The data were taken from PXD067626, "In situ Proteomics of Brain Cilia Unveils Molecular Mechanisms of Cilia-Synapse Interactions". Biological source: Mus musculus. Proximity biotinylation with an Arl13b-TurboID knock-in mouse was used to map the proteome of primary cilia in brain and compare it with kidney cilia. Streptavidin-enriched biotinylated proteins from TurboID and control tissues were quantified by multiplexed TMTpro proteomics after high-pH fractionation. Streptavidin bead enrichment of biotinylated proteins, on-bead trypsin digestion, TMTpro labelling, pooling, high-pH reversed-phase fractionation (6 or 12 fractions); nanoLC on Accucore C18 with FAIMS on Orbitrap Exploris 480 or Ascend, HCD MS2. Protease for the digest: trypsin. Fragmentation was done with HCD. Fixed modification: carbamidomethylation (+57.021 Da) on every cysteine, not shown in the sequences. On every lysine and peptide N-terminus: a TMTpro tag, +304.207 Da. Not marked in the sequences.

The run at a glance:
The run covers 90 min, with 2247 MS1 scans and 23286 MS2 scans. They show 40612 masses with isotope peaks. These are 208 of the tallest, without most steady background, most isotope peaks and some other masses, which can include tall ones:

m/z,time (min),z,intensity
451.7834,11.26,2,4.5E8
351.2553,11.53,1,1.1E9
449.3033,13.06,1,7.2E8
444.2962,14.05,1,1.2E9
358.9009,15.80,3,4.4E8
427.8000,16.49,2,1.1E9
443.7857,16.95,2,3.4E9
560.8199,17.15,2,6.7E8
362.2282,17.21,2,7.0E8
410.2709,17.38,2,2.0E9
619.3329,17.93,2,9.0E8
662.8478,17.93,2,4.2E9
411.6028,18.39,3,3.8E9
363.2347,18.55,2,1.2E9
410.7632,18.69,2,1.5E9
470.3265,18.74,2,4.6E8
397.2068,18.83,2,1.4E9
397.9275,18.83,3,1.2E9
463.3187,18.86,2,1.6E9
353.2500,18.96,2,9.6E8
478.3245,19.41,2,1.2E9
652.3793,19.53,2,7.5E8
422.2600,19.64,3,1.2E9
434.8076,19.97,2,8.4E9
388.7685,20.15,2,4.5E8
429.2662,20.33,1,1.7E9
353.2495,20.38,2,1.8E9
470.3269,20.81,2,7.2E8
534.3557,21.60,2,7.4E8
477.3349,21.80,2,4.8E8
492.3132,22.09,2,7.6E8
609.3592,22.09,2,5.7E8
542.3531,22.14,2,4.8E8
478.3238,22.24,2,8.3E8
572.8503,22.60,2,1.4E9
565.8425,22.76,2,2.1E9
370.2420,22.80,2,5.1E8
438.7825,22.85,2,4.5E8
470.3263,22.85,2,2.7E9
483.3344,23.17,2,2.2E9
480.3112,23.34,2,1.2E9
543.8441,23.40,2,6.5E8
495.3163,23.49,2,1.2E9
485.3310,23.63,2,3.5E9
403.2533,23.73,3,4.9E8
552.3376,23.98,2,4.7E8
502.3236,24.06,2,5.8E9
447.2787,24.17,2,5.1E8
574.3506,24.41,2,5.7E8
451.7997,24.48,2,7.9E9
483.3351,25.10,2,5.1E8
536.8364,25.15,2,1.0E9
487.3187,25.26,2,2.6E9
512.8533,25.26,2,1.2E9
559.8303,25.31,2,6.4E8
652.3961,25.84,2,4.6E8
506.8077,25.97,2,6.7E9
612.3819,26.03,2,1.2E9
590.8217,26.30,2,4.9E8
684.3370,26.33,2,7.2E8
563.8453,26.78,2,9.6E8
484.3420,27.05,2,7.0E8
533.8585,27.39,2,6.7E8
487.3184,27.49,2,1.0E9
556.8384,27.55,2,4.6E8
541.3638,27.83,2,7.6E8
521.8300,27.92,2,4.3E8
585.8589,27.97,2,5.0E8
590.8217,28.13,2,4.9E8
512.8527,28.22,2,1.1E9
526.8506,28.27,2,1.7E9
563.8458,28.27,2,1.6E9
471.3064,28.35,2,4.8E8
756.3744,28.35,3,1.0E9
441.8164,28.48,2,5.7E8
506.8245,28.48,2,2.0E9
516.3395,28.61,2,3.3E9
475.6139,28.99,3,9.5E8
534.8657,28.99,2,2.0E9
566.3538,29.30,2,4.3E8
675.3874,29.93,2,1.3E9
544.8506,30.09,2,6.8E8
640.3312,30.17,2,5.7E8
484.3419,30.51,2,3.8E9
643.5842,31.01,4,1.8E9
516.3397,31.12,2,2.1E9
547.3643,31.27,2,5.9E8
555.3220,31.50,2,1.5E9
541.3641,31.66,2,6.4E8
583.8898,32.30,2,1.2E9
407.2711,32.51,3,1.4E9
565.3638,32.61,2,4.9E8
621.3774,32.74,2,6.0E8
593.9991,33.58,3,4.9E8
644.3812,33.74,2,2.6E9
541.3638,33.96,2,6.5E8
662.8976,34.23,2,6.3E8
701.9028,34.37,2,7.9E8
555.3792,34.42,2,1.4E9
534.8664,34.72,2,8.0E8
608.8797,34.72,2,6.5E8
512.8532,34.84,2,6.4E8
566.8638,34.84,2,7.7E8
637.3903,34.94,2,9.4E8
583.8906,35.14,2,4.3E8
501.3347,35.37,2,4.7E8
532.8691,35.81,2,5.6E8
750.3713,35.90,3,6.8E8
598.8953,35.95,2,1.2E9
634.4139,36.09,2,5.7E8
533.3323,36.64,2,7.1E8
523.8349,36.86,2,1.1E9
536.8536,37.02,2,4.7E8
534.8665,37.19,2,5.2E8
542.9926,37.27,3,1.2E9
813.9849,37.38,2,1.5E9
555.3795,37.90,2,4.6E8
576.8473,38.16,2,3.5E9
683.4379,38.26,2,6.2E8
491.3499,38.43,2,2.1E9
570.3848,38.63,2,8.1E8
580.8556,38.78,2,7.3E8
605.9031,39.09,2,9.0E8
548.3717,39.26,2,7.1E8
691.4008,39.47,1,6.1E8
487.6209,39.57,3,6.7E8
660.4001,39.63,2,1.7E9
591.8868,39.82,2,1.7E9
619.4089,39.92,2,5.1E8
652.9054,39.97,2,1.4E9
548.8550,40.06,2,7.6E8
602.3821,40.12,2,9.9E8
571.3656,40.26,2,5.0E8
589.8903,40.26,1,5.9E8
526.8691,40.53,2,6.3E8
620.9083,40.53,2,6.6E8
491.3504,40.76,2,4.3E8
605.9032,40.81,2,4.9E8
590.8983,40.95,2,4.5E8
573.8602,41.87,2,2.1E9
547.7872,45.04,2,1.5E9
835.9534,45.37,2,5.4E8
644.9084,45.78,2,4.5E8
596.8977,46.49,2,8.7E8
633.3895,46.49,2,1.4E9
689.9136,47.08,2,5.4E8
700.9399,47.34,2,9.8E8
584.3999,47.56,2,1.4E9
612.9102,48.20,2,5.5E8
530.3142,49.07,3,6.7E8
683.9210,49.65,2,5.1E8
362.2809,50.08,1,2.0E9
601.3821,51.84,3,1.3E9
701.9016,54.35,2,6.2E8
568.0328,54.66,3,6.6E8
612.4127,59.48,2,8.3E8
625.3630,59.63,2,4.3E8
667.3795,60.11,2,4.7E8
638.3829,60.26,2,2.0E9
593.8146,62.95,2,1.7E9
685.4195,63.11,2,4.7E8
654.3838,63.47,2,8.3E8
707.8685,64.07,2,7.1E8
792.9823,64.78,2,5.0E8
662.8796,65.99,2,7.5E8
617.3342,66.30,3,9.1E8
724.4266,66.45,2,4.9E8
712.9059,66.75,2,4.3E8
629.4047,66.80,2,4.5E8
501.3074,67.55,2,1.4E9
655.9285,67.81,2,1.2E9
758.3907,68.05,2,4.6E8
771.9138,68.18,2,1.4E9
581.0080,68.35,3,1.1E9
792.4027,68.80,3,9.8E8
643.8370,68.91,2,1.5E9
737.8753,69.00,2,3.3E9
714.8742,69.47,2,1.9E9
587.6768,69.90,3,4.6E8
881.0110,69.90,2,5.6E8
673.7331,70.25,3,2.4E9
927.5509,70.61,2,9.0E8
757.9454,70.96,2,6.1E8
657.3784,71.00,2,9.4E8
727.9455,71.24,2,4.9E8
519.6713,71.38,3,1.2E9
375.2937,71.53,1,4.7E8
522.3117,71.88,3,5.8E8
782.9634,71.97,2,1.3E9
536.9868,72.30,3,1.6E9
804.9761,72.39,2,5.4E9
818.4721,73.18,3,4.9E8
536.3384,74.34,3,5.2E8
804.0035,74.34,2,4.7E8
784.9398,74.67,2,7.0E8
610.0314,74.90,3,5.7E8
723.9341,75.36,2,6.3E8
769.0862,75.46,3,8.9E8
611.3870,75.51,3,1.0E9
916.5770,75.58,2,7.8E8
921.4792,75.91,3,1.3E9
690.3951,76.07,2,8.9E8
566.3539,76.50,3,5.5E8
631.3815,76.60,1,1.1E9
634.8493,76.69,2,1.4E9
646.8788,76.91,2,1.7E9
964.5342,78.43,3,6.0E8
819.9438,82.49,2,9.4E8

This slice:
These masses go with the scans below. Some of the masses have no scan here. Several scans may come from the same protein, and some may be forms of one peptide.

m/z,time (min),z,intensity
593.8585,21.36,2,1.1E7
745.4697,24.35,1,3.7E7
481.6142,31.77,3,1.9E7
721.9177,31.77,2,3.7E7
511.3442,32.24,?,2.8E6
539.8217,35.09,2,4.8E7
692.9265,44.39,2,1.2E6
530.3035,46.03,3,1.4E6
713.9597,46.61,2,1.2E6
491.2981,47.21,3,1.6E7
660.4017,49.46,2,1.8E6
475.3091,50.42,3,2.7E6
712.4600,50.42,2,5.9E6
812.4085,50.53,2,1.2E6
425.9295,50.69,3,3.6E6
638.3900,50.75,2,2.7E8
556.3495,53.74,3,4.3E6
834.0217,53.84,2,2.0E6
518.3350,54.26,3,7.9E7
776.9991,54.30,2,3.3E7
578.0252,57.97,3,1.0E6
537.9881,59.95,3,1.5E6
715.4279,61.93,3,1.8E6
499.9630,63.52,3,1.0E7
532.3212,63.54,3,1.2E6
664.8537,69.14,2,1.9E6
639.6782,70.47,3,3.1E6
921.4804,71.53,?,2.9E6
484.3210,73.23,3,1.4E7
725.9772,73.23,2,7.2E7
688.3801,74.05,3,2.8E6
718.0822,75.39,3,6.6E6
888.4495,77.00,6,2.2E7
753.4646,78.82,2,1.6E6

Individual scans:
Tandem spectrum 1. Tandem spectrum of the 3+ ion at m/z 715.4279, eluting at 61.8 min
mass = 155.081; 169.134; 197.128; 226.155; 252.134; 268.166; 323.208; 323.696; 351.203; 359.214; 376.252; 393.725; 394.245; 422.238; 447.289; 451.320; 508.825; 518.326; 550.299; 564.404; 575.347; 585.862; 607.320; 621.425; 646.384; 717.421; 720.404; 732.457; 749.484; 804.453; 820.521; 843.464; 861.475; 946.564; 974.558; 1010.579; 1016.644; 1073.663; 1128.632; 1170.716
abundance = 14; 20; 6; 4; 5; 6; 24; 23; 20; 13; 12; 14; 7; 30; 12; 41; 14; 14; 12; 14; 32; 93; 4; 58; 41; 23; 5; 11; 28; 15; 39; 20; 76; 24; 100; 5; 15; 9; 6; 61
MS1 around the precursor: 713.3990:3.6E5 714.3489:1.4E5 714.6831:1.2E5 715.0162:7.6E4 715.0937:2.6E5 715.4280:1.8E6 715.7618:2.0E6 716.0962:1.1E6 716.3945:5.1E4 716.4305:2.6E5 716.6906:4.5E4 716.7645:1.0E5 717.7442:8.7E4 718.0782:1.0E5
Marked peaks:
451.320,y1 +K
564.404,y2 +L
621.425,y3 +G
749.484,y4 +Q
820.521,y5 +A
1016.644,y7 +PV
508.825,y7^2
1073.663,y8 +G
1170.716,y9 +P
585.862,y9^2
376.252,b1 +A
447.289,b2 +A
518.326,b3 +A
575.347,b4 +G
646.384,b5 +A
717.421,b6 +A
804.453,b7 +S
861.475,b8 +G
974.558,b9 +L
1128.632,b11 +PG
732.457,y4-17
843.464,b8-18
946.564,a9
155.081,int(PG)
169.134,int(PV-28)
197.128,int(PV)
252.134,int(PGP)
268.166,int(GLP)
351.203,int(PGPV)
422.238,int(PGPVA)
550.299,int(PGPVAQ)
Peptide candidates: {"AAAGAASGLPGPVAQGLK": "very strong, 99%"}

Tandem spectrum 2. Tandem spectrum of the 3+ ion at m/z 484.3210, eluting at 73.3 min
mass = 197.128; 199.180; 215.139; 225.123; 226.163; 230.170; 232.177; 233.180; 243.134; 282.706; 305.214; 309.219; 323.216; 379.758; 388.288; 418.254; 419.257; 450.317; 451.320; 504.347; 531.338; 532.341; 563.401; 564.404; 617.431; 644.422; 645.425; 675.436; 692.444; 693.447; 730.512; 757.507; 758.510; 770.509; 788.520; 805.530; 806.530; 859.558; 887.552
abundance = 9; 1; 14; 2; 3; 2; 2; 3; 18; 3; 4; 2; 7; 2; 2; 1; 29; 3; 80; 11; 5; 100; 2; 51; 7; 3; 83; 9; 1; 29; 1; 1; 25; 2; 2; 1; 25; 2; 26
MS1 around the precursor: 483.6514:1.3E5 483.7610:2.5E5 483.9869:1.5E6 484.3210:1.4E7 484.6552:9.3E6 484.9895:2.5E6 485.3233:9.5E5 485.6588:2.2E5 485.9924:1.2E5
Marked peaks:
451.320,y1 +K
226.163,y1^2
564.404,y2 +L
282.706,y2^2
693.447,y3 +E
806.530,y4 +L
419.257,b1 +N
532.341,b2 +L
645.425,b3 +I
758.510,b4 +L
887.552,b5 +E
675.436,y3-18
788.520,y4-18
504.347,a2
617.431,a3
730.512,a4
859.558,a5
215.139,int(LE-28)
225.123,int(LE-18)
243.134,int(LE)
305.214,tag ion
Peptide candidates: {"NLILELK": "very strong, 99%"}

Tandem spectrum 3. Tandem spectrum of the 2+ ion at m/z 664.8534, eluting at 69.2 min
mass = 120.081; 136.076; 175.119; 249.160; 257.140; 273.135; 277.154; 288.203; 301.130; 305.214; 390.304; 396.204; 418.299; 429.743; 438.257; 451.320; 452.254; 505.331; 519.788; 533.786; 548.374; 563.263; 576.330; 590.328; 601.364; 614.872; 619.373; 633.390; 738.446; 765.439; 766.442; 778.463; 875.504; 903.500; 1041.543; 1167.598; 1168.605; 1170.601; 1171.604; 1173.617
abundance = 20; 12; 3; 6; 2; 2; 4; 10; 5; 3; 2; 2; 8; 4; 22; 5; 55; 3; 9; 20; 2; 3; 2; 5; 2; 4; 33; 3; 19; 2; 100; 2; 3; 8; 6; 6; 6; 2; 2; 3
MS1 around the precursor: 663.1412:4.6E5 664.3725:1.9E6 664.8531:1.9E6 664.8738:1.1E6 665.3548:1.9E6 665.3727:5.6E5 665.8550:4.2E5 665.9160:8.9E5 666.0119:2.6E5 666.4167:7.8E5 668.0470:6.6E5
Marked peaks:
563.263,y4
418.299,b1 +I
505.331,b2 +S
619.373,b3 +N
766.442,b4 +F
903.500,b5 +H
452.254,b5^2
533.786,b6^2 +Y
590.328,b7^2 +L
601.364,b3-18
390.304,a1
738.446,a4
875.504,a5
249.160,int(YL-28)
273.135,int(HY-28)
277.154,int(YL)
301.130,int(HY)
120.081,immonium F
136.076,immonium Y
305.214,tag ion
Peptide candidates: {"ISNFHYLM": "very strong, 99%"}

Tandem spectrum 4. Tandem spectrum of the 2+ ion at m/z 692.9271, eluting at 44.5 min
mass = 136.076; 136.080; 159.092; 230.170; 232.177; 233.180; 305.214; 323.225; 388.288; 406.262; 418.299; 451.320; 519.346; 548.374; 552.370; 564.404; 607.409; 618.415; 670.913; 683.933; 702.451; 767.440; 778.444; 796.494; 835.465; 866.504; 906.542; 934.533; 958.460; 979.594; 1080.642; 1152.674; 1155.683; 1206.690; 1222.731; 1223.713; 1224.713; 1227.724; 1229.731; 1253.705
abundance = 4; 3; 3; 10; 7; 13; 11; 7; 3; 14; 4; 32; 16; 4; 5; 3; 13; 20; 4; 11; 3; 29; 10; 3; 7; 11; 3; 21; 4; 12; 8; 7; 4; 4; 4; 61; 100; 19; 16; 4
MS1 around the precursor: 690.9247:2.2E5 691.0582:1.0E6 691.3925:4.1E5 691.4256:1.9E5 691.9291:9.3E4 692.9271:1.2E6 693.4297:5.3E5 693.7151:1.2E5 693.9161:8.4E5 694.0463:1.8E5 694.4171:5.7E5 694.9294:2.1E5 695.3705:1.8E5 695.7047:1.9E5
Marked peaks:
451.320,y1 +K
607.409,y3 +GV
767.440,y4 +C
866.504,y5 +V
979.594,y6 +L
406.262,b1 +T
519.346,b2 +L
618.415,b3 +V
778.444,b4 +C
835.465,b5 +G
934.533,b6 +V
906.542,a6
305.214,tag ion
Peptide candidates: {"TLVCGVK": "very strong, 99%"}

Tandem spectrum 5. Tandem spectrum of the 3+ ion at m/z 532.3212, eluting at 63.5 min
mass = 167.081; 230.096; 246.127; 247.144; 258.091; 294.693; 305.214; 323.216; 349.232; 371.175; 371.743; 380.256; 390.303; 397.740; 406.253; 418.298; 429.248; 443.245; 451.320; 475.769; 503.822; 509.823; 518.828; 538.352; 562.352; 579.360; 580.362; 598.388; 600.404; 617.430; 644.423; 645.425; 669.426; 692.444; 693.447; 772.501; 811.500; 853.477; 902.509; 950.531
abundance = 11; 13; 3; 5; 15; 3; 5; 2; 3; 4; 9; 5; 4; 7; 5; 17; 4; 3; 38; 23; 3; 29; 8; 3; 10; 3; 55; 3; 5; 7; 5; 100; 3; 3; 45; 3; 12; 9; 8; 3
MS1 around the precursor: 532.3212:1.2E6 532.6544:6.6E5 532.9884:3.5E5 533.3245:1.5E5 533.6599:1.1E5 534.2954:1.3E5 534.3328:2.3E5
Marked peaks:
451.320,y1 +K
580.362,y2 +E
693.447,y3 +L
853.477,y4 +C
950.531,y5 +P
475.769,y5^2
418.298,b1 +L
645.425,b3 +LN
902.509,b5 +PC
562.352,y2-18
390.303,a1
617.430,a3
230.096,int(PC-28)
258.091,int(PC)
371.175,int(PCL)
305.214,tag ion
Peptide candidates: {"LLNPCLEK": "very strong, 99%"}

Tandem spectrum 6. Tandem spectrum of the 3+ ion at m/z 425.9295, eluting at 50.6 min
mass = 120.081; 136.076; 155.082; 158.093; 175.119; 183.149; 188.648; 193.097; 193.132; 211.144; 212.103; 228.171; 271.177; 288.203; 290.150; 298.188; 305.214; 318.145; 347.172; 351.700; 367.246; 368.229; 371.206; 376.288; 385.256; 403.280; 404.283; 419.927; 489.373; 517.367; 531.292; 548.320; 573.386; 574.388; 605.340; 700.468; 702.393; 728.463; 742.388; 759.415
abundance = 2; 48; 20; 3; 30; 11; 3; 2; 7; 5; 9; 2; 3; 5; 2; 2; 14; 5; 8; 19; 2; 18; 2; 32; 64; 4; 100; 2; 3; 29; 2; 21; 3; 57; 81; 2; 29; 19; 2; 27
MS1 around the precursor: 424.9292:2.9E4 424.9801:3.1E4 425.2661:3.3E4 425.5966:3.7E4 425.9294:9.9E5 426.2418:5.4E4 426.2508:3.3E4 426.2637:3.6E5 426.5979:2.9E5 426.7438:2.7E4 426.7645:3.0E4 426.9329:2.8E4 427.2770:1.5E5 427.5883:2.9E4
Marked peaks:
175.119,y1 +R
288.203,y2 +I
385.256,y3 +P
193.132,y3^2
548.320,y4 +Y
605.340,y5 +G
702.393,y6 +P
351.700,y6^2
759.415,y7 +G
404.283,b1 +V
517.367,b2 +I
574.388,b3 +G
728.463,b5 +PG
158.093,y1-17
271.177,y2-17
367.246,y3-18
368.229,y3-17
531.292,y4-17
742.388,y7-17
376.288,a1
489.373,a2
700.468,a5
419.927,parent-18^3
155.082,int(GP)
183.149,int(PI-28)
211.144,int(PI)
212.103,int(GPG)
318.145,int(PGY)
136.076,immonium Y
305.214,tag ion
Peptide candidates: {"VIGPGYPIR": "very strong, 99%"}

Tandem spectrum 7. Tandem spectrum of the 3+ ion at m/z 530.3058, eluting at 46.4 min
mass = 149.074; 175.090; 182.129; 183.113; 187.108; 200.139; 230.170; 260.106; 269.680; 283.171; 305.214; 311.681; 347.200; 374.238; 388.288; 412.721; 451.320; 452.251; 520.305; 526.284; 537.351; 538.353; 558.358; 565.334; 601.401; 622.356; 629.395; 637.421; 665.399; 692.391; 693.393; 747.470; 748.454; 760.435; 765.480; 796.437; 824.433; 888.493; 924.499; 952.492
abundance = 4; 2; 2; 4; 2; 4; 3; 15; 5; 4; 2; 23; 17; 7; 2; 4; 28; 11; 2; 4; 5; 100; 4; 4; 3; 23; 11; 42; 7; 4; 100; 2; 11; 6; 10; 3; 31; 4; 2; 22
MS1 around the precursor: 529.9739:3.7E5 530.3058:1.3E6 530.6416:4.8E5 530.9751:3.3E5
Marked peaks:
451.320,y1 +K
538.353,y2 +S
269.680,y2^2
637.421,y3 +V
765.480,y4 +Q
452.251,b1 +M[Oxidation]
565.334,b2 +L
622.356,b3 +G
693.393,b4 +A
824.433,b5 +M
952.492,b6 +Q
747.470,y4-18
748.454,y4-17
374.238,y4-18^2
558.358,b3-64
629.395,b4-64
760.435,b5-64
888.493,b6-64
665.399,a4
796.437,a5
924.499,a6
187.108,int(VS)
260.106,int(MQ)
305.214,tag ion
Peptide candidates: {"M[Oxidation]LGAMQVSK": "very strong, 99%"}

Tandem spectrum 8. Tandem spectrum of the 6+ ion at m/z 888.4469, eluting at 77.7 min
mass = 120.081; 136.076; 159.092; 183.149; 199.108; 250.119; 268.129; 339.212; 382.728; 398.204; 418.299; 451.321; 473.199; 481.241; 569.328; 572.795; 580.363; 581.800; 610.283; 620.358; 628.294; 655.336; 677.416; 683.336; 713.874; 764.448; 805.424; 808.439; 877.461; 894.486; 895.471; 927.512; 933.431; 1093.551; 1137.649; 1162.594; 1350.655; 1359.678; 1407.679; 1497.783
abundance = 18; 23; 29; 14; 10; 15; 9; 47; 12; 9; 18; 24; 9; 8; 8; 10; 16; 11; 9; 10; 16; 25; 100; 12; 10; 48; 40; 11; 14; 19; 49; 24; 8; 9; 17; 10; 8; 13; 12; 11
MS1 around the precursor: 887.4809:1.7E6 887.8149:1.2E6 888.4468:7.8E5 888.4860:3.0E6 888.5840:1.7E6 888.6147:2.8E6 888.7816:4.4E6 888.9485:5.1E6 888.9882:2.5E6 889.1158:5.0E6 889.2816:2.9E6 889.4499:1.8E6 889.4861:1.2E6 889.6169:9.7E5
Marked peaks: none
Peptide candidates: unidentified

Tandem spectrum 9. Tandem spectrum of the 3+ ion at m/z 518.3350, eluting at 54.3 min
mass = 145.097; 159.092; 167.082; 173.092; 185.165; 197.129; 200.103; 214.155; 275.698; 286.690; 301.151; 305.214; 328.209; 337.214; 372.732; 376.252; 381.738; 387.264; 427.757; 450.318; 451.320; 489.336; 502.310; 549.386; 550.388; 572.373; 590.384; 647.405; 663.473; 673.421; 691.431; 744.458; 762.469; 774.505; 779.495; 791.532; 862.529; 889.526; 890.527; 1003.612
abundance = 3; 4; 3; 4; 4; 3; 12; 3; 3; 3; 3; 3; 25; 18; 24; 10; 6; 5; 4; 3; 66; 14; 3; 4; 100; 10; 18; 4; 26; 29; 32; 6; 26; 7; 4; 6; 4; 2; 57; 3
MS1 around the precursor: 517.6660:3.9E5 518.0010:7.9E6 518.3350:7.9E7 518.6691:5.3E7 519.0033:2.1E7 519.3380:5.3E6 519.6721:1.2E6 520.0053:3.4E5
Marked peaks:
451.320,y1 +K
550.388,y2 +V
275.698,y2^2
663.473,y3 +I
791.532,y4 +Q
376.252,b1 +A
489.336,b2 +L
590.384,b3 +T
691.431,b4 +T
762.469,b5 +A
890.527,b6 +Q
1003.612,b7 +I
774.505,y4-17
572.373,b3-18
673.421,b4-18
744.458,b5-18
862.529,a6
145.097,int(TA-28)
173.092,int(TA)
200.103,int(AQ)
301.151,int(TAQ)
305.214,tag ion
Peptide candidates: {"ALTTAQIVK": "very strong, 99%"}

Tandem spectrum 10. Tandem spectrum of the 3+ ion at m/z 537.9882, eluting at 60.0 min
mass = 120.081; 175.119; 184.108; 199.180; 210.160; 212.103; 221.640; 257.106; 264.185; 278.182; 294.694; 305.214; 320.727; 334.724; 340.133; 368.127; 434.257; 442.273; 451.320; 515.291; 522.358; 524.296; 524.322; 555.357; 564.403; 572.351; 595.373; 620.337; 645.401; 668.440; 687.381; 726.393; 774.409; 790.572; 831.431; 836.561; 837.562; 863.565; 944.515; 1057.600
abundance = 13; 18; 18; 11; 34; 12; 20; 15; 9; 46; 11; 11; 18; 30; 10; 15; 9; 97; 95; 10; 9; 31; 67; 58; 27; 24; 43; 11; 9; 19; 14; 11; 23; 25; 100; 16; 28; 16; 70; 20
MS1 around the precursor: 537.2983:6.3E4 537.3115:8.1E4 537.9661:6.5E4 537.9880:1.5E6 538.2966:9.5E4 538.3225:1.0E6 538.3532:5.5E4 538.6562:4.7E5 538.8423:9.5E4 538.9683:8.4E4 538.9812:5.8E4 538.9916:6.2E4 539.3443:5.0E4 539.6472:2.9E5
Marked peaks:
175.119,y1 +R
572.351,y5
687.381,y6 +D
774.409,y7 +S
831.431,y8 +G
944.515,y9 +L
1057.600,y10 +L
442.273,b1 +H
221.640,b1^2
555.357,b2 +L
278.182,b2^2
668.440,b3 +L
334.724,b3^2
305.214,tag ion
Peptide candidates: {"HLLLGSDNGIIR": "very strong, 99%"}

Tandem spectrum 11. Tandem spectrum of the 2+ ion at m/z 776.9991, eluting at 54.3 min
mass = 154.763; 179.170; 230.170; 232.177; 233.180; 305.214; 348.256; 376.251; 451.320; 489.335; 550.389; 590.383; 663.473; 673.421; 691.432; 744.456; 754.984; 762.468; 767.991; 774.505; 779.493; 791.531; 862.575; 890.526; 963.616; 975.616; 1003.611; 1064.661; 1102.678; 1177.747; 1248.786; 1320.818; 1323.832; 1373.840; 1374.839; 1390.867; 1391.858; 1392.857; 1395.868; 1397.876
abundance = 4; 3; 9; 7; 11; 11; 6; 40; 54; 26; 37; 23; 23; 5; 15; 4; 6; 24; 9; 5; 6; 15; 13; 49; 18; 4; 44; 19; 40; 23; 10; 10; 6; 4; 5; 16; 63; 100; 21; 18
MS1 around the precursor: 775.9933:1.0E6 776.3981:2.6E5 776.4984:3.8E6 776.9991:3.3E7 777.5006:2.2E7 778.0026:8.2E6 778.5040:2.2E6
The same neutral mass as scan 9, in a different charge state and at about the same time. Shared peaks include that scan's b4, b5, b6, b7, y1, y2, y3 and y4.
Marked peaks:
451.320,y1 +K
550.389,y2 +V
663.473,y3 +I
791.531,y4 +Q
862.575,y5 +A
963.616,y6 +T
1064.661,y7 +T
1177.747,y8 +L
376.251,b1 +A
489.335,b2 +L
590.383,b3 +T
691.432,b4 +T
762.468,b5 +A
890.526,b6 +Q
1003.611,b7 +I
1102.678,b8 +V
774.505,y4-17
673.421,b4-18
744.456,b5-18
348.256,a1
975.616,a7
767.991,parent-18^2
305.214,tag ion
Peptide candidates: {"ALTTAQIVK": "very strong, 99%"}

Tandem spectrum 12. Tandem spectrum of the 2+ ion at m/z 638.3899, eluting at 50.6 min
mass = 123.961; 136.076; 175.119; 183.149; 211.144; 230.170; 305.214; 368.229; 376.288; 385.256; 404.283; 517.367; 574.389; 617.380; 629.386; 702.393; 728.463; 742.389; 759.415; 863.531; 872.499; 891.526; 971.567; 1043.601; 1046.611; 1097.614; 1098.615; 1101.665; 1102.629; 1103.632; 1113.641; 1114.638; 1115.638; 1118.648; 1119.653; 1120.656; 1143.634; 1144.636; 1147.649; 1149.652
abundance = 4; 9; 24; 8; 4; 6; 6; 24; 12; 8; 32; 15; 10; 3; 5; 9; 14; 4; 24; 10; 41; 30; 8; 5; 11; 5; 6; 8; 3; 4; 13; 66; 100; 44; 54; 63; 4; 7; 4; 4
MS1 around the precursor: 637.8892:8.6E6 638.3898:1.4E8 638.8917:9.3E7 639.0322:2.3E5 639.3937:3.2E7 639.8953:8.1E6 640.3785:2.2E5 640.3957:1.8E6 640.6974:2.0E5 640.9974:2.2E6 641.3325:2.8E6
Same neutral mass as scan 6, at another charge and at about the same time. The peaks in common include scan 6's b1, b2, b3, b5, y1, y3, y6 and y7.
Marked peaks:
175.119,y1 +R
385.256,y3 +PI
702.393,y6 +PGY
759.415,y7 +G
872.499,y8 +I
404.283,b1 +V
517.367,b2 +I
574.389,b3 +G
728.463,b5 +PG
891.526,b6 +Y
1101.665,b8 +PI
368.229,y3-17
742.389,y7-17
376.288,a1
863.531,a6
629.386,parent-18^2
136.076,immonium Y
305.214,tag ion
Peptide candidates: {"VIGPGYPIR": "very strong, 99%"}

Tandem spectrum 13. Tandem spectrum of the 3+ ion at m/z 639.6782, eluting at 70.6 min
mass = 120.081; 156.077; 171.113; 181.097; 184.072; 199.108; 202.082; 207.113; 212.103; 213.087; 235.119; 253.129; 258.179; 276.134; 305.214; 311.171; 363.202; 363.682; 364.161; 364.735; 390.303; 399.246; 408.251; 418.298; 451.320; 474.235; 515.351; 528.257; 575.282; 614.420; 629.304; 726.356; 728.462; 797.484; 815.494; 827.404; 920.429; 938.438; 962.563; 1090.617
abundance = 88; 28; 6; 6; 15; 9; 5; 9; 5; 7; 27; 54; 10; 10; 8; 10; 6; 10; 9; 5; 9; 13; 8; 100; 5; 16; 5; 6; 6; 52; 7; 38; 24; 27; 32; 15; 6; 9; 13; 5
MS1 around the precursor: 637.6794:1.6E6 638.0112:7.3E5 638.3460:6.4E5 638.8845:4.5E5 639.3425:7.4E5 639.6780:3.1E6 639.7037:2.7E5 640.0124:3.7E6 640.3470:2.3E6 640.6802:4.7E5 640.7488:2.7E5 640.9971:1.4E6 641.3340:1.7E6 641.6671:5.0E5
Marked peaks:
156.077,y1 +H
253.129,y2 +P
528.257,y4 +FQ
629.304,y5 +T
726.356,y6 +P
363.682,y6^2
827.404,y7 +T
418.298,b1 +L
515.351,b2 +P
614.420,b3 +V
728.462,b4 +N
815.494,b5 +S
962.563,b6 +F
1090.617,b7 +Q
235.119,y2-18
364.161,y3-17
938.438,y8-17
797.484,b5-18
390.303,a1
171.113,int(TP-28)
181.097,int(TP-18)
184.072,int(NS-18)
199.108,int(TP)
202.082,int(NS)
276.134,int(FQ)
311.171,int(PVN)
474.235,int(FQTP)
120.081,immonium F
305.214,tag ion
Peptide candidates: {"LPVNSFQTPTFQPH": "very strong, 99%"}

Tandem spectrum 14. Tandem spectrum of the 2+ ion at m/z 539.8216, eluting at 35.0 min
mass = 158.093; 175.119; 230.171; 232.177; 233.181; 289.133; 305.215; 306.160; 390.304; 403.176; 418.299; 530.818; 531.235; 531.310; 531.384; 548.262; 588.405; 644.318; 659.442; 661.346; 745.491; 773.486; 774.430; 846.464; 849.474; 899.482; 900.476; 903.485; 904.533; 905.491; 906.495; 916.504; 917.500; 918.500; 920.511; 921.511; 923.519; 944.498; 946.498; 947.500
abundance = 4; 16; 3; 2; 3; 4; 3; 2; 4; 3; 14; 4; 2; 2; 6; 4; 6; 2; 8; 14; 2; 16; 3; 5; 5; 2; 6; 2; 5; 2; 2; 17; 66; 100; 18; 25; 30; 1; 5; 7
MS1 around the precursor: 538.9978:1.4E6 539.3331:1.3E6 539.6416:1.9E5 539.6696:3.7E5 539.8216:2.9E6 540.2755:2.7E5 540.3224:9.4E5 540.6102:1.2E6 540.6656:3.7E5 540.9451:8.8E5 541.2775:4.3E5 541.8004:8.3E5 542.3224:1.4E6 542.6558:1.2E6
Marked peaks:
175.119,y1 +R
306.160,y2 +M
548.262,y5 +GAN
661.346,y6 +I
418.299,b1 +I
531.384,b2 +I
588.405,b3 +G
659.442,b4 +A
773.486,b5 +N
904.533,b6 +M
158.093,y1-17
289.133,y2-17
403.176,y3-17
531.235,y5-17
644.318,y6-17
390.304,a1
745.491,a5
530.818,parent-18^2
531.310,parent-17^2
305.215,tag ion
Peptide candidates: {"IIGANMR": "very strong, 99%"}

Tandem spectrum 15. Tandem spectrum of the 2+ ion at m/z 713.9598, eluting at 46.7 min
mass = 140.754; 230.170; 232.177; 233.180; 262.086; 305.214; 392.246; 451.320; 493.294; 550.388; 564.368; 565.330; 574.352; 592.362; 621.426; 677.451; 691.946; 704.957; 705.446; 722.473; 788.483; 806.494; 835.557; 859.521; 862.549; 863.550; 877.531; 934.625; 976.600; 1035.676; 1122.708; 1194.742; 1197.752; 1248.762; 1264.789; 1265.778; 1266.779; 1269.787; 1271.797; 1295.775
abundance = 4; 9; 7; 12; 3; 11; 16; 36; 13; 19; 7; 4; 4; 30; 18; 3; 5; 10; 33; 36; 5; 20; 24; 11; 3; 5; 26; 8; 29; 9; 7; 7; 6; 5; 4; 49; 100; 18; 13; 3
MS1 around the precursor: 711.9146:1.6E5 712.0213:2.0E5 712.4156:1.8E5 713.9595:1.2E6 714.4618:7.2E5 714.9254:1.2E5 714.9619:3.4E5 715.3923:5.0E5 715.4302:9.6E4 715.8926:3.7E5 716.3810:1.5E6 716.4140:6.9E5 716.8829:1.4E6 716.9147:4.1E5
Marked peaks:
451.320,y1 +K
550.388,y2 +V
621.426,y3 +A
722.473,y4 +T
835.557,y5 +I
934.625,y6 +V
1035.676,y7 +T
392.246,b1 +S
493.294,b2 +T
592.362,b3 +V
705.446,b4 +I
806.494,b5 +T
877.531,b6 +A
976.600,b7 +V
574.352,b3-18
788.483,b5-18
859.521,b6-18
564.368,a3
677.451,a4
704.957,parent-18^2
305.214,tag ion
Peptide candidates: {"STVITAVK": "very strong, 99%"}

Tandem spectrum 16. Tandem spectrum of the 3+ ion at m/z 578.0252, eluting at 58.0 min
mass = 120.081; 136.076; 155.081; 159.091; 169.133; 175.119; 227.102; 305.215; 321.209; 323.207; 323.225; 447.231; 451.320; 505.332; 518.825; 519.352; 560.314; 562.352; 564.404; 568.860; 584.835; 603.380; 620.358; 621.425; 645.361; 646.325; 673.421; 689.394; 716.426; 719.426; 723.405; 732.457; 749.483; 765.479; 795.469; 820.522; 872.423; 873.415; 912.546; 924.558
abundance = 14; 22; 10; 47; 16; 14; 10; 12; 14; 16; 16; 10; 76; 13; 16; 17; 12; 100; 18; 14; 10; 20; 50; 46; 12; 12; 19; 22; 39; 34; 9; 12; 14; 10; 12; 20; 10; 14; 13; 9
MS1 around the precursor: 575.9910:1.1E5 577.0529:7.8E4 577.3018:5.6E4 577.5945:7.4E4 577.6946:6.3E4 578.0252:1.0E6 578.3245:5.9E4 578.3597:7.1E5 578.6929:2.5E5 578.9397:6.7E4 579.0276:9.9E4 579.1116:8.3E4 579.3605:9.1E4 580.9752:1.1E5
Compared with scan 1, this peptide measures about 412.21 Da lighter. The peaks in common include that scan's y1, y2, y3, y4 and y5. Shifted by that mass: scan 1's b9 to 562.352 (b3 here), b11 to 716.426 (b5 here).
Marked peaks:
451.320,y1 +K
564.404,y2 +L
621.425,y3 +G
749.483,y4 +Q
820.522,y5 +A
562.352,b3 +SGL
716.426,b5 +PG
912.546,b7 +PV
732.457,y4-17
795.469,b6-18
155.081,int(PG)
305.215,tag ion
Peptide candidates: {"SGLPGPVAQGLK": "very strong, 99%"}

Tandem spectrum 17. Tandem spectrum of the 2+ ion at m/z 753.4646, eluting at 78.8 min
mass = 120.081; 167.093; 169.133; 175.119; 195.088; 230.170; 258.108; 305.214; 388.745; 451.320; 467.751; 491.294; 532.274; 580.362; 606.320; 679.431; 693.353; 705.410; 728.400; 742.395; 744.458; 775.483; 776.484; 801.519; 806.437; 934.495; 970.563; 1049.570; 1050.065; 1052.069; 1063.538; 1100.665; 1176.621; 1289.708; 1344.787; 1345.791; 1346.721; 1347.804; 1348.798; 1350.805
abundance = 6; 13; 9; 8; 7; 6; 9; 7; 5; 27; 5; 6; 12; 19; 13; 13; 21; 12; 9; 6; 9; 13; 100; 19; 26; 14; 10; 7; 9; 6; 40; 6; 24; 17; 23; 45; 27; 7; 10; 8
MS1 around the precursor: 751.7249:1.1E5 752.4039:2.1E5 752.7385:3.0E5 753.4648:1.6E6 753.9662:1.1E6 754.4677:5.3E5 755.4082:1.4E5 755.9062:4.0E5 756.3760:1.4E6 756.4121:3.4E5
Marked peaks:
175.119,y1 +R
801.519,y7
1100.665,y10 +AID
705.410,b4
744.458,parent-18^2
305.214,tag ion
Peptide candidates: {"TAIDILTTVVR": "moderate, 65%"}

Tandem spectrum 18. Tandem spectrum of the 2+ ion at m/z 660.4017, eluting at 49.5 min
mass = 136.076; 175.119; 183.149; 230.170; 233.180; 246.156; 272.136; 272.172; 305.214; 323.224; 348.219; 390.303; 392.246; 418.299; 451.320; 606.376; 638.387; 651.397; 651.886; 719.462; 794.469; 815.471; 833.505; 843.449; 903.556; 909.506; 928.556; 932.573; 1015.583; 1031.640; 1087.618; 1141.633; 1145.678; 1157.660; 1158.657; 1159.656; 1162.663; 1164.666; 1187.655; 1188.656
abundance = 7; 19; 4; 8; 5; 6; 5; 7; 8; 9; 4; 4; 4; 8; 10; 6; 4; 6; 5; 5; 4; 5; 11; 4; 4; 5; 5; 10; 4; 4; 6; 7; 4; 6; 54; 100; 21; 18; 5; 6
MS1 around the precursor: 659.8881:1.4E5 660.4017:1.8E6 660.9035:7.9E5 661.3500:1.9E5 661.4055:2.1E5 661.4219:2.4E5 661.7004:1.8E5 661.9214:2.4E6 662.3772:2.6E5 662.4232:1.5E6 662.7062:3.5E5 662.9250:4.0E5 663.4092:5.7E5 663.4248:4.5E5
Marked peaks:
175.119,y1 +R
815.471,y7
928.556,y8 +L
392.246,b1 +S
606.376,b3 +LT
719.462,b4 +L
833.505,b5 +N
932.573,b6 +V
1031.640,b7 +V
1145.678,b8 +N
272.136,y2-17
651.397,parent-18^2
651.886,parent-17^2
305.214,tag ion
Peptide candidates: {"SLTLNVVNR": "very strong, 99%"}

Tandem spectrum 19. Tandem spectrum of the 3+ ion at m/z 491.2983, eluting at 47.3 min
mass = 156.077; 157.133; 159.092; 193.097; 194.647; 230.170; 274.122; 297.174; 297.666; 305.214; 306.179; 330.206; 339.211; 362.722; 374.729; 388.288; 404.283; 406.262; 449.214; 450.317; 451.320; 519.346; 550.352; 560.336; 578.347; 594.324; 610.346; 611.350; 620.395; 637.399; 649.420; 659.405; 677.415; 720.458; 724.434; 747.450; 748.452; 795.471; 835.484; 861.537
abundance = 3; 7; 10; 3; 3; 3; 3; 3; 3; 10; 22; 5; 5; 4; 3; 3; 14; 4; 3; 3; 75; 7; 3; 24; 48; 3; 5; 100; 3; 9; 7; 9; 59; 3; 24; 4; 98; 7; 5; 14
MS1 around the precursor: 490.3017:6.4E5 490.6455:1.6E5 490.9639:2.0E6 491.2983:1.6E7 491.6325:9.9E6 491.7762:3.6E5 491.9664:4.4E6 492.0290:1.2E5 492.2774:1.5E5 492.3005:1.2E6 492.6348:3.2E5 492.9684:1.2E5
Marked peaks:
451.320,y1 +K
611.350,y2 +C
306.179,y2^2
724.434,y3 +L
362.722,y3^2
795.471,y4 +A
404.283,b1 +V
578.347,b3 +SS
677.415,b4 +V
748.452,b5 +A
861.537,b6 +L
594.324,y2-17
297.666,y2-17^2
560.336,b3-18
659.405,b4-18
550.352,a3
649.420,a4
720.458,a5
274.122,int(LC)
305.214,tag ion
Peptide candidates: {"VSSVALCK": "very strong, 99%"}

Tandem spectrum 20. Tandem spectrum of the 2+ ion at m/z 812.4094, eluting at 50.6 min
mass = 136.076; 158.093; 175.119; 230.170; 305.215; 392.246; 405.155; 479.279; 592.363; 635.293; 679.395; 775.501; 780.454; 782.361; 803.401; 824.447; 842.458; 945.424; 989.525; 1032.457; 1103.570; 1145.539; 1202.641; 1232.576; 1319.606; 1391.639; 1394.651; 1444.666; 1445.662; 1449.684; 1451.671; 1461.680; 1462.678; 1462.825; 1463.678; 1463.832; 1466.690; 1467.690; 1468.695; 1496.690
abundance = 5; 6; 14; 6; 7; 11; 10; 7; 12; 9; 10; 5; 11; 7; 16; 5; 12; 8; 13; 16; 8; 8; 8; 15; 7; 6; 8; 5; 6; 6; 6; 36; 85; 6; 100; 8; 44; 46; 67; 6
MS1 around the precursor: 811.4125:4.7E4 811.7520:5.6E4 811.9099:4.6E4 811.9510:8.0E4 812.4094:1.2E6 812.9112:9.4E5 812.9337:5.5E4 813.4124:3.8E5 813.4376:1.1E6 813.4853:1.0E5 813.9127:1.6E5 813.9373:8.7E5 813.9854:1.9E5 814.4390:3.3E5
Marked peaks:
175.119,y1 +R
635.293,y6
782.361,y7 +F
945.424,y8 +Y
1032.457,y9 +S
1145.539,y10 +L
1232.576,y11 +S
392.246,b1 +S
479.279,b2 +S
592.363,b3 +L
679.395,b4 +S
842.458,b5 +Y
989.525,b6 +F
1103.570,b8 +GG
1202.641,b9 +V
158.093,y1-17
405.155,y3-17
824.447,b5-18
803.401,parent-18^2
136.076,immonium Y
305.215,tag ion
Peptide candidates: {"SSLSYFGGVCSR": "very strong, 99%"}

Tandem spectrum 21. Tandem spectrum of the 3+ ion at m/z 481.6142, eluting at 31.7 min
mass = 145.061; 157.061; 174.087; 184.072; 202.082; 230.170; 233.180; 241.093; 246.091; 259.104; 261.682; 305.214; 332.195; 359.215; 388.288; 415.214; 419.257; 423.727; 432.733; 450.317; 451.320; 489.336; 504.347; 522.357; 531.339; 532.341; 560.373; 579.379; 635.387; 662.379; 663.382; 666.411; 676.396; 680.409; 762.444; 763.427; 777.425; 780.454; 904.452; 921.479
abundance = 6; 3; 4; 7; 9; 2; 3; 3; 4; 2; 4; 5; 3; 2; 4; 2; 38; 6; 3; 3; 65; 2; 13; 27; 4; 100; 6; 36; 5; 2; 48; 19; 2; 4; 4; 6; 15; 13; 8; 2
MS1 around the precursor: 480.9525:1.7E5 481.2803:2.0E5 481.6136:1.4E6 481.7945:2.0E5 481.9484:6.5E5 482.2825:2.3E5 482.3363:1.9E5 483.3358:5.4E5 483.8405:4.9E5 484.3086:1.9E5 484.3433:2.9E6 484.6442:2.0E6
Marked peaks:
451.320,y1 +K
522.357,y2 +A
261.682,y2^2
579.379,y3 +G
666.411,y4 +S
780.454,y5 +N
419.257,b1 +N
532.341,b2 +L
663.382,b3 +M
777.425,b4 +N
921.479,b6 +SG
762.444,y5-18
763.427,y5-17
904.452,b6-17
504.347,a2
635.387,a3
145.061,int(SG)
174.087,int(NS-28)
184.072,int(NS-18)
202.082,int(NS)
241.093,int(NSG-18)
246.091,int(MN)
259.104,int(NSG)
305.214,tag ion
Peptide candidates: {"NLMNSGAK": "very strong, 99%"}

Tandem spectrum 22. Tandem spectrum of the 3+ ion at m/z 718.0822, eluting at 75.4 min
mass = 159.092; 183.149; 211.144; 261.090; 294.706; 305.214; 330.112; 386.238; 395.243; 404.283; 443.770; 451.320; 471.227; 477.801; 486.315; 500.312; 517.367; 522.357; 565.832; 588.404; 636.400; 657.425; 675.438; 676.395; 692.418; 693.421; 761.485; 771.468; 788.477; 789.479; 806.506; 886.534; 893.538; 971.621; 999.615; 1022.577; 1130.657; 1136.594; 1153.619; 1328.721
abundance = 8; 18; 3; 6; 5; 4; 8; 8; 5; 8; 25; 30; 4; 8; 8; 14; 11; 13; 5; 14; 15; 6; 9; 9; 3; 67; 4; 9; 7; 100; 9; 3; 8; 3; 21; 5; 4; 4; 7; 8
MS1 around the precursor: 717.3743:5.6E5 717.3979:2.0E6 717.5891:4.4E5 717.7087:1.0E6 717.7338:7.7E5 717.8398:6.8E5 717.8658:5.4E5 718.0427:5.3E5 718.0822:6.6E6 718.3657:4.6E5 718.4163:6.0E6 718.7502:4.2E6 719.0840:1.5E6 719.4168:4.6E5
Marked peaks:
451.320,y1 +K
522.357,y2 +A
636.400,y3 +N
693.421,y4 +G
806.506,y5 +I
893.538,y6 +S
1022.577,y7 +E
1153.619,y8 +M
404.283,b1 +V
517.367,b2 +L
588.404,b3 +A
675.438,b4 +S
789.479,b5 +N
886.534,b6 +P
999.615,b7 +I
1130.657,b8 +M
676.395,y4-17
395.243,y5-17^2
1136.594,y8-17
657.425,b4-18
771.468,b5-18
1328.721,b10-18
761.485,a5
971.621,a7
183.149,int(PI-28)
211.144,int(PI)
261.090,int(ME)
471.227,int(PIME)
305.214,tag ion
Peptide candidates: {"VLASNPIMESIGNAK": "very strong, 99%"}

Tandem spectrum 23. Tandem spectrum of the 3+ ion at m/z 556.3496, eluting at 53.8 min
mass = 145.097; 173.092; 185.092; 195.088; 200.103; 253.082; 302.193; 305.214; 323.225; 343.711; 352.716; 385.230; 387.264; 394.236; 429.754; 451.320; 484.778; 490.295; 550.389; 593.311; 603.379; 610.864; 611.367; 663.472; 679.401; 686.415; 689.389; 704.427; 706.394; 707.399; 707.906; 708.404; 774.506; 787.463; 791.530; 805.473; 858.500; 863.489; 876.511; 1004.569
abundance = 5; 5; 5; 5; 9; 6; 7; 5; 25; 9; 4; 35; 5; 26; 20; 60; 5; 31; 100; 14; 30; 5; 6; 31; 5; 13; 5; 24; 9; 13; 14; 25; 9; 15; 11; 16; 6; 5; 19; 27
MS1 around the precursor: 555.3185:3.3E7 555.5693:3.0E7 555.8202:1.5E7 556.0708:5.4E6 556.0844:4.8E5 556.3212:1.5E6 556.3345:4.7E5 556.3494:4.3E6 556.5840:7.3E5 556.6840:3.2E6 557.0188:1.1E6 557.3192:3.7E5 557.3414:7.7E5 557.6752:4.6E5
Relative to scan 11, this peptide measures about 114.04 Da heavier. Recurring here: scan 11's y1, y2, y3 and y4. Shifted by that mass: that scan's b1 to 490.295 (b2 here), b2 to 603.379 (b3 here), b3 to 704.427 (b4 here), b4 to 805.473 (b5 here), b5 to 876.511 (b6 here).
Marked peaks:
451.320,y1 +K
550.389,y2 +V
663.472,y3 +I
791.530,y4 +Q
490.295,b2 +NA
603.379,b3 +L
704.427,b4 +T
805.473,b5 +T
876.511,b6 +A
1004.569,b7 +Q
774.506,y4-17
686.415,b4-18
787.463,b5-18
858.500,b6-18
145.097,int(TA-28)
173.092,int(TA)
200.103,int(AQ)
305.214,tag ion
Peptide candidates: {"NALTTAQIVK": "very strong, 99%"}

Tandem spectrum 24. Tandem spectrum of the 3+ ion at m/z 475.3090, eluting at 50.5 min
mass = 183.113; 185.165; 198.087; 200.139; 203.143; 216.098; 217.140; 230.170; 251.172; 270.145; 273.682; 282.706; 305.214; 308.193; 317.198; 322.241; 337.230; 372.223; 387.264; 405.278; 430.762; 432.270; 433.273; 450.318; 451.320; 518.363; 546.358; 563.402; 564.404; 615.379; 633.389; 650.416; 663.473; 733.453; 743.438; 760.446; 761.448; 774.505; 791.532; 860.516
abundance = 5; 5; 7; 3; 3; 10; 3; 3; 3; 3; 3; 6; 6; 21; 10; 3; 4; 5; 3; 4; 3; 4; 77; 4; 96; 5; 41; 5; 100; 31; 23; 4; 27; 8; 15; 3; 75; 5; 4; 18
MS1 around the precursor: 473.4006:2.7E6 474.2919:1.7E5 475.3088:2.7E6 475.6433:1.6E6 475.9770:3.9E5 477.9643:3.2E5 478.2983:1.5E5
Marked peaks:
451.320,y1 +K
564.404,y2 +L
282.706,y2^2
663.473,y3 +V
791.532,y4 +Q
433.273,b1 +Q
546.358,b2 +I
633.389,b3 +S
761.448,b4 +Q
860.516,b5 +V
774.505,y4-17
615.379,b3-18
743.438,b4-18
405.278,a1
518.363,a2
733.453,a4
198.087,int(SQ-18)
216.098,int(SQ)
305.214,tag ion
Peptide candidates: {"QISQVLK": "very strong, 99%"}

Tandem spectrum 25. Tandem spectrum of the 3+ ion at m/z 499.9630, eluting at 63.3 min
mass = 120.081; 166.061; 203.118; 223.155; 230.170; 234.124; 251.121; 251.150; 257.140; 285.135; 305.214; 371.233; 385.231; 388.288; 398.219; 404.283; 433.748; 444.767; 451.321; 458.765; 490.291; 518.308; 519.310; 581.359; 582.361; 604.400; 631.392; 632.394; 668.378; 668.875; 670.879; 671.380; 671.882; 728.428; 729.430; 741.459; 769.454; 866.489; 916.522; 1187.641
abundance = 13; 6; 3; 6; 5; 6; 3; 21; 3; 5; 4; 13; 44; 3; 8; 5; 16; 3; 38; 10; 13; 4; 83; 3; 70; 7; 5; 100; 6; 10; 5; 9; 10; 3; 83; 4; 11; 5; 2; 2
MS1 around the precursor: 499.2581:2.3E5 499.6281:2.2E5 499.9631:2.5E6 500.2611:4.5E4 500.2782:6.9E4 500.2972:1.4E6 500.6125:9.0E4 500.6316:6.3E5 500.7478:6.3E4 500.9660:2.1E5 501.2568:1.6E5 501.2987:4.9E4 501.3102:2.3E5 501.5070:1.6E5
Marked peaks:
451.321,y1 +K
582.361,y2 +M
729.430,y3 +F
866.489,y4 +H
433.748,y4^2
490.291,y5^2 +L
404.283,b1 +V
519.310,b2 +D
632.394,b3 +L
769.454,b4 +H
385.231,b4^2
916.522,b5 +F
458.765,b5^2
604.400,a3
741.459,a4
223.155,int(LH-28)
251.150,int(LH)
257.140,int(HF-28)
285.135,int(HF)
398.219,int(LHF)
120.081,immonium F
305.214,tag ion
Peptide candidates: {"VDLHFMK": "very strong, 99%"}

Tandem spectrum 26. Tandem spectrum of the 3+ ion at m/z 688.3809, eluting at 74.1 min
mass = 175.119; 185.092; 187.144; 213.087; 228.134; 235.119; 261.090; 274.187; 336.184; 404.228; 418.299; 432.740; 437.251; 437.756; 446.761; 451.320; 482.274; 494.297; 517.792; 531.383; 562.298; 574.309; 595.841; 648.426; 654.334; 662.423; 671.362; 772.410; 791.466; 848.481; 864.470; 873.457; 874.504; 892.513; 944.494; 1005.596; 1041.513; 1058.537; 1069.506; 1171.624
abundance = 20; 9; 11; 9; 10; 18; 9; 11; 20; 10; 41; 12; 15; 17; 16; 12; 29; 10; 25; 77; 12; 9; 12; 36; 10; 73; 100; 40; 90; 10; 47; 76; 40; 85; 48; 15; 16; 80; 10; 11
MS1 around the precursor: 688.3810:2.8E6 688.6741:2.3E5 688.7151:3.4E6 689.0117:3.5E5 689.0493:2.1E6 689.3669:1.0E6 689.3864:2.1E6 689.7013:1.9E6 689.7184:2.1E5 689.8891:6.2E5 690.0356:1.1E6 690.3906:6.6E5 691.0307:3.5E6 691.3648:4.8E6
Marked peaks:
175.119,y1 +R
274.187,y2 +V
437.251,y3 +Y
574.309,y4 +H
671.362,y5 +P
336.184,y5^2
772.410,y6 +T
873.457,y7 +T
944.494,y8 +A
1058.537,y9 +N
1171.624,y10 +L
418.299,b1 +L
531.383,b2 +L
662.423,b3 +M
791.466,b4 +E
892.513,b5 +T
1005.596,b6 +L
654.334,y5-17
1041.513,y9-17
874.504,b5-18
228.134,int(LN)
235.119,int(PH)
261.090,int(ME)
Peptide candidates: {"LLMETLNATTPHYVR": "very strong, 99%"}

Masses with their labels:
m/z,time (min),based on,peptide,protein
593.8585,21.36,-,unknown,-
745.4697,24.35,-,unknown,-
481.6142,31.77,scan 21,NLMNSGAK,Myo5a
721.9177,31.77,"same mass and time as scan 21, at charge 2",NLMNSGAK,Myo5a
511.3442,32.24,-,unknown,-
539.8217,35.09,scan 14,IIGANMR,Myo5a (or a close relative)
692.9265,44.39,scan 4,TLVCGVK,Trrap
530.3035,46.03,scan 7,M[Oxidation]LGAMQVSK,Oxct1
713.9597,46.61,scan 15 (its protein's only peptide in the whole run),STVITAVK,Cand2 (rests on one peptide)
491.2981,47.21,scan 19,VSSVALCK,Ipo9
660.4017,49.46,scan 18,SLTLNVVNR,Trrap
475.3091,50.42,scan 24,QISQVLK,Arhgap35
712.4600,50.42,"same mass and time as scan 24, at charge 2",QISQVLK,Arhgap35
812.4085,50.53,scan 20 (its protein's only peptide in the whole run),SSLSYFGGVCSR,Adam23 (rests on one peptide)
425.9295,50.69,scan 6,VIGPGYPIR,Mog
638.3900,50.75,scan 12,VIGPGYPIR,Mog
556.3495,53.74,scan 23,NALTTAQIVK,Myo5a
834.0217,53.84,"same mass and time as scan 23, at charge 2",NALTTAQIVK,Myo5a
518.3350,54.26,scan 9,ALTTAQIVK,Myo5a
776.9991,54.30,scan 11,ALTTAQIVK,Myo5a
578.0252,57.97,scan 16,SGLPGPVAQGLK,Ipo9
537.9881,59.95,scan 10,HLLLGSDNGIIR,Wdr81
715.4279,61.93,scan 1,AAAGAASGLPGPVAQGLK,Ipo9
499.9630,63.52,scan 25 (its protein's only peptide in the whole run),VDLHFMK,Slc4a10 (or a close relative) (rests on one peptide)
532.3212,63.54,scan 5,LLNPCLEK,Trrap
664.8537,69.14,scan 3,ISNFHYLM,Wdr81
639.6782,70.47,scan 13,LPVNSFQTPTFQPH,Arhgap35
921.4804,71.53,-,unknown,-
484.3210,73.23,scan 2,NLILELK,Myo5a
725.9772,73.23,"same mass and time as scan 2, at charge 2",NLILELK,Myo5a
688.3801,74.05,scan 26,LLMETLNATTPHYVR,Myo5a (or a close relative)
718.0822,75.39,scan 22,VLASNPIMESIGNAK,Myo5a
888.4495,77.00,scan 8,unknown,-
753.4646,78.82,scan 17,TAIDILTTVVR (uncertain),"Ipo9, if the peptide is right"

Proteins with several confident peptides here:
- Scans 1, 16 and 19: 3 peptides of Importin-9 (Ipo9, Q91YE6). These scans cover residues 5-22 and 858-865 of its 1041 residues. Scan 17 may belong here too.
- Scans 2, 9, 11, 14, 21, 22, 23 and 26: 7 peptides of Unconventional myosin-Va (Myo5a, Q99104). These scans cover residues 196-210, 234-240, 645-659, 1488-1494, 1732-1739 and 1770-1779 of its 1853 residues. 2 of the peptides could also come from a close relative.
- Scans 3 and 10: 2 peptides of WD repeat-containing protein 81 (Wdr81, Q5ND34). These scans cover residues 355-362 and 1920-1931 of its 1934 residues.
- Scans 4, 5 and 18: 3 peptides of Transformation/transcription domain-associated protein (Trrap, A0A1D5RLL4). These scans cover residues 553-559, 1440-1448 and 3551-3558 of its 3859 residues.
- Scans 13 and 24: 2 peptides of Rho GTPase-activating protein 35 (Arhgap35, Q91YM2). These scans cover residues 646-659 and 750-756 of its 1499 residues.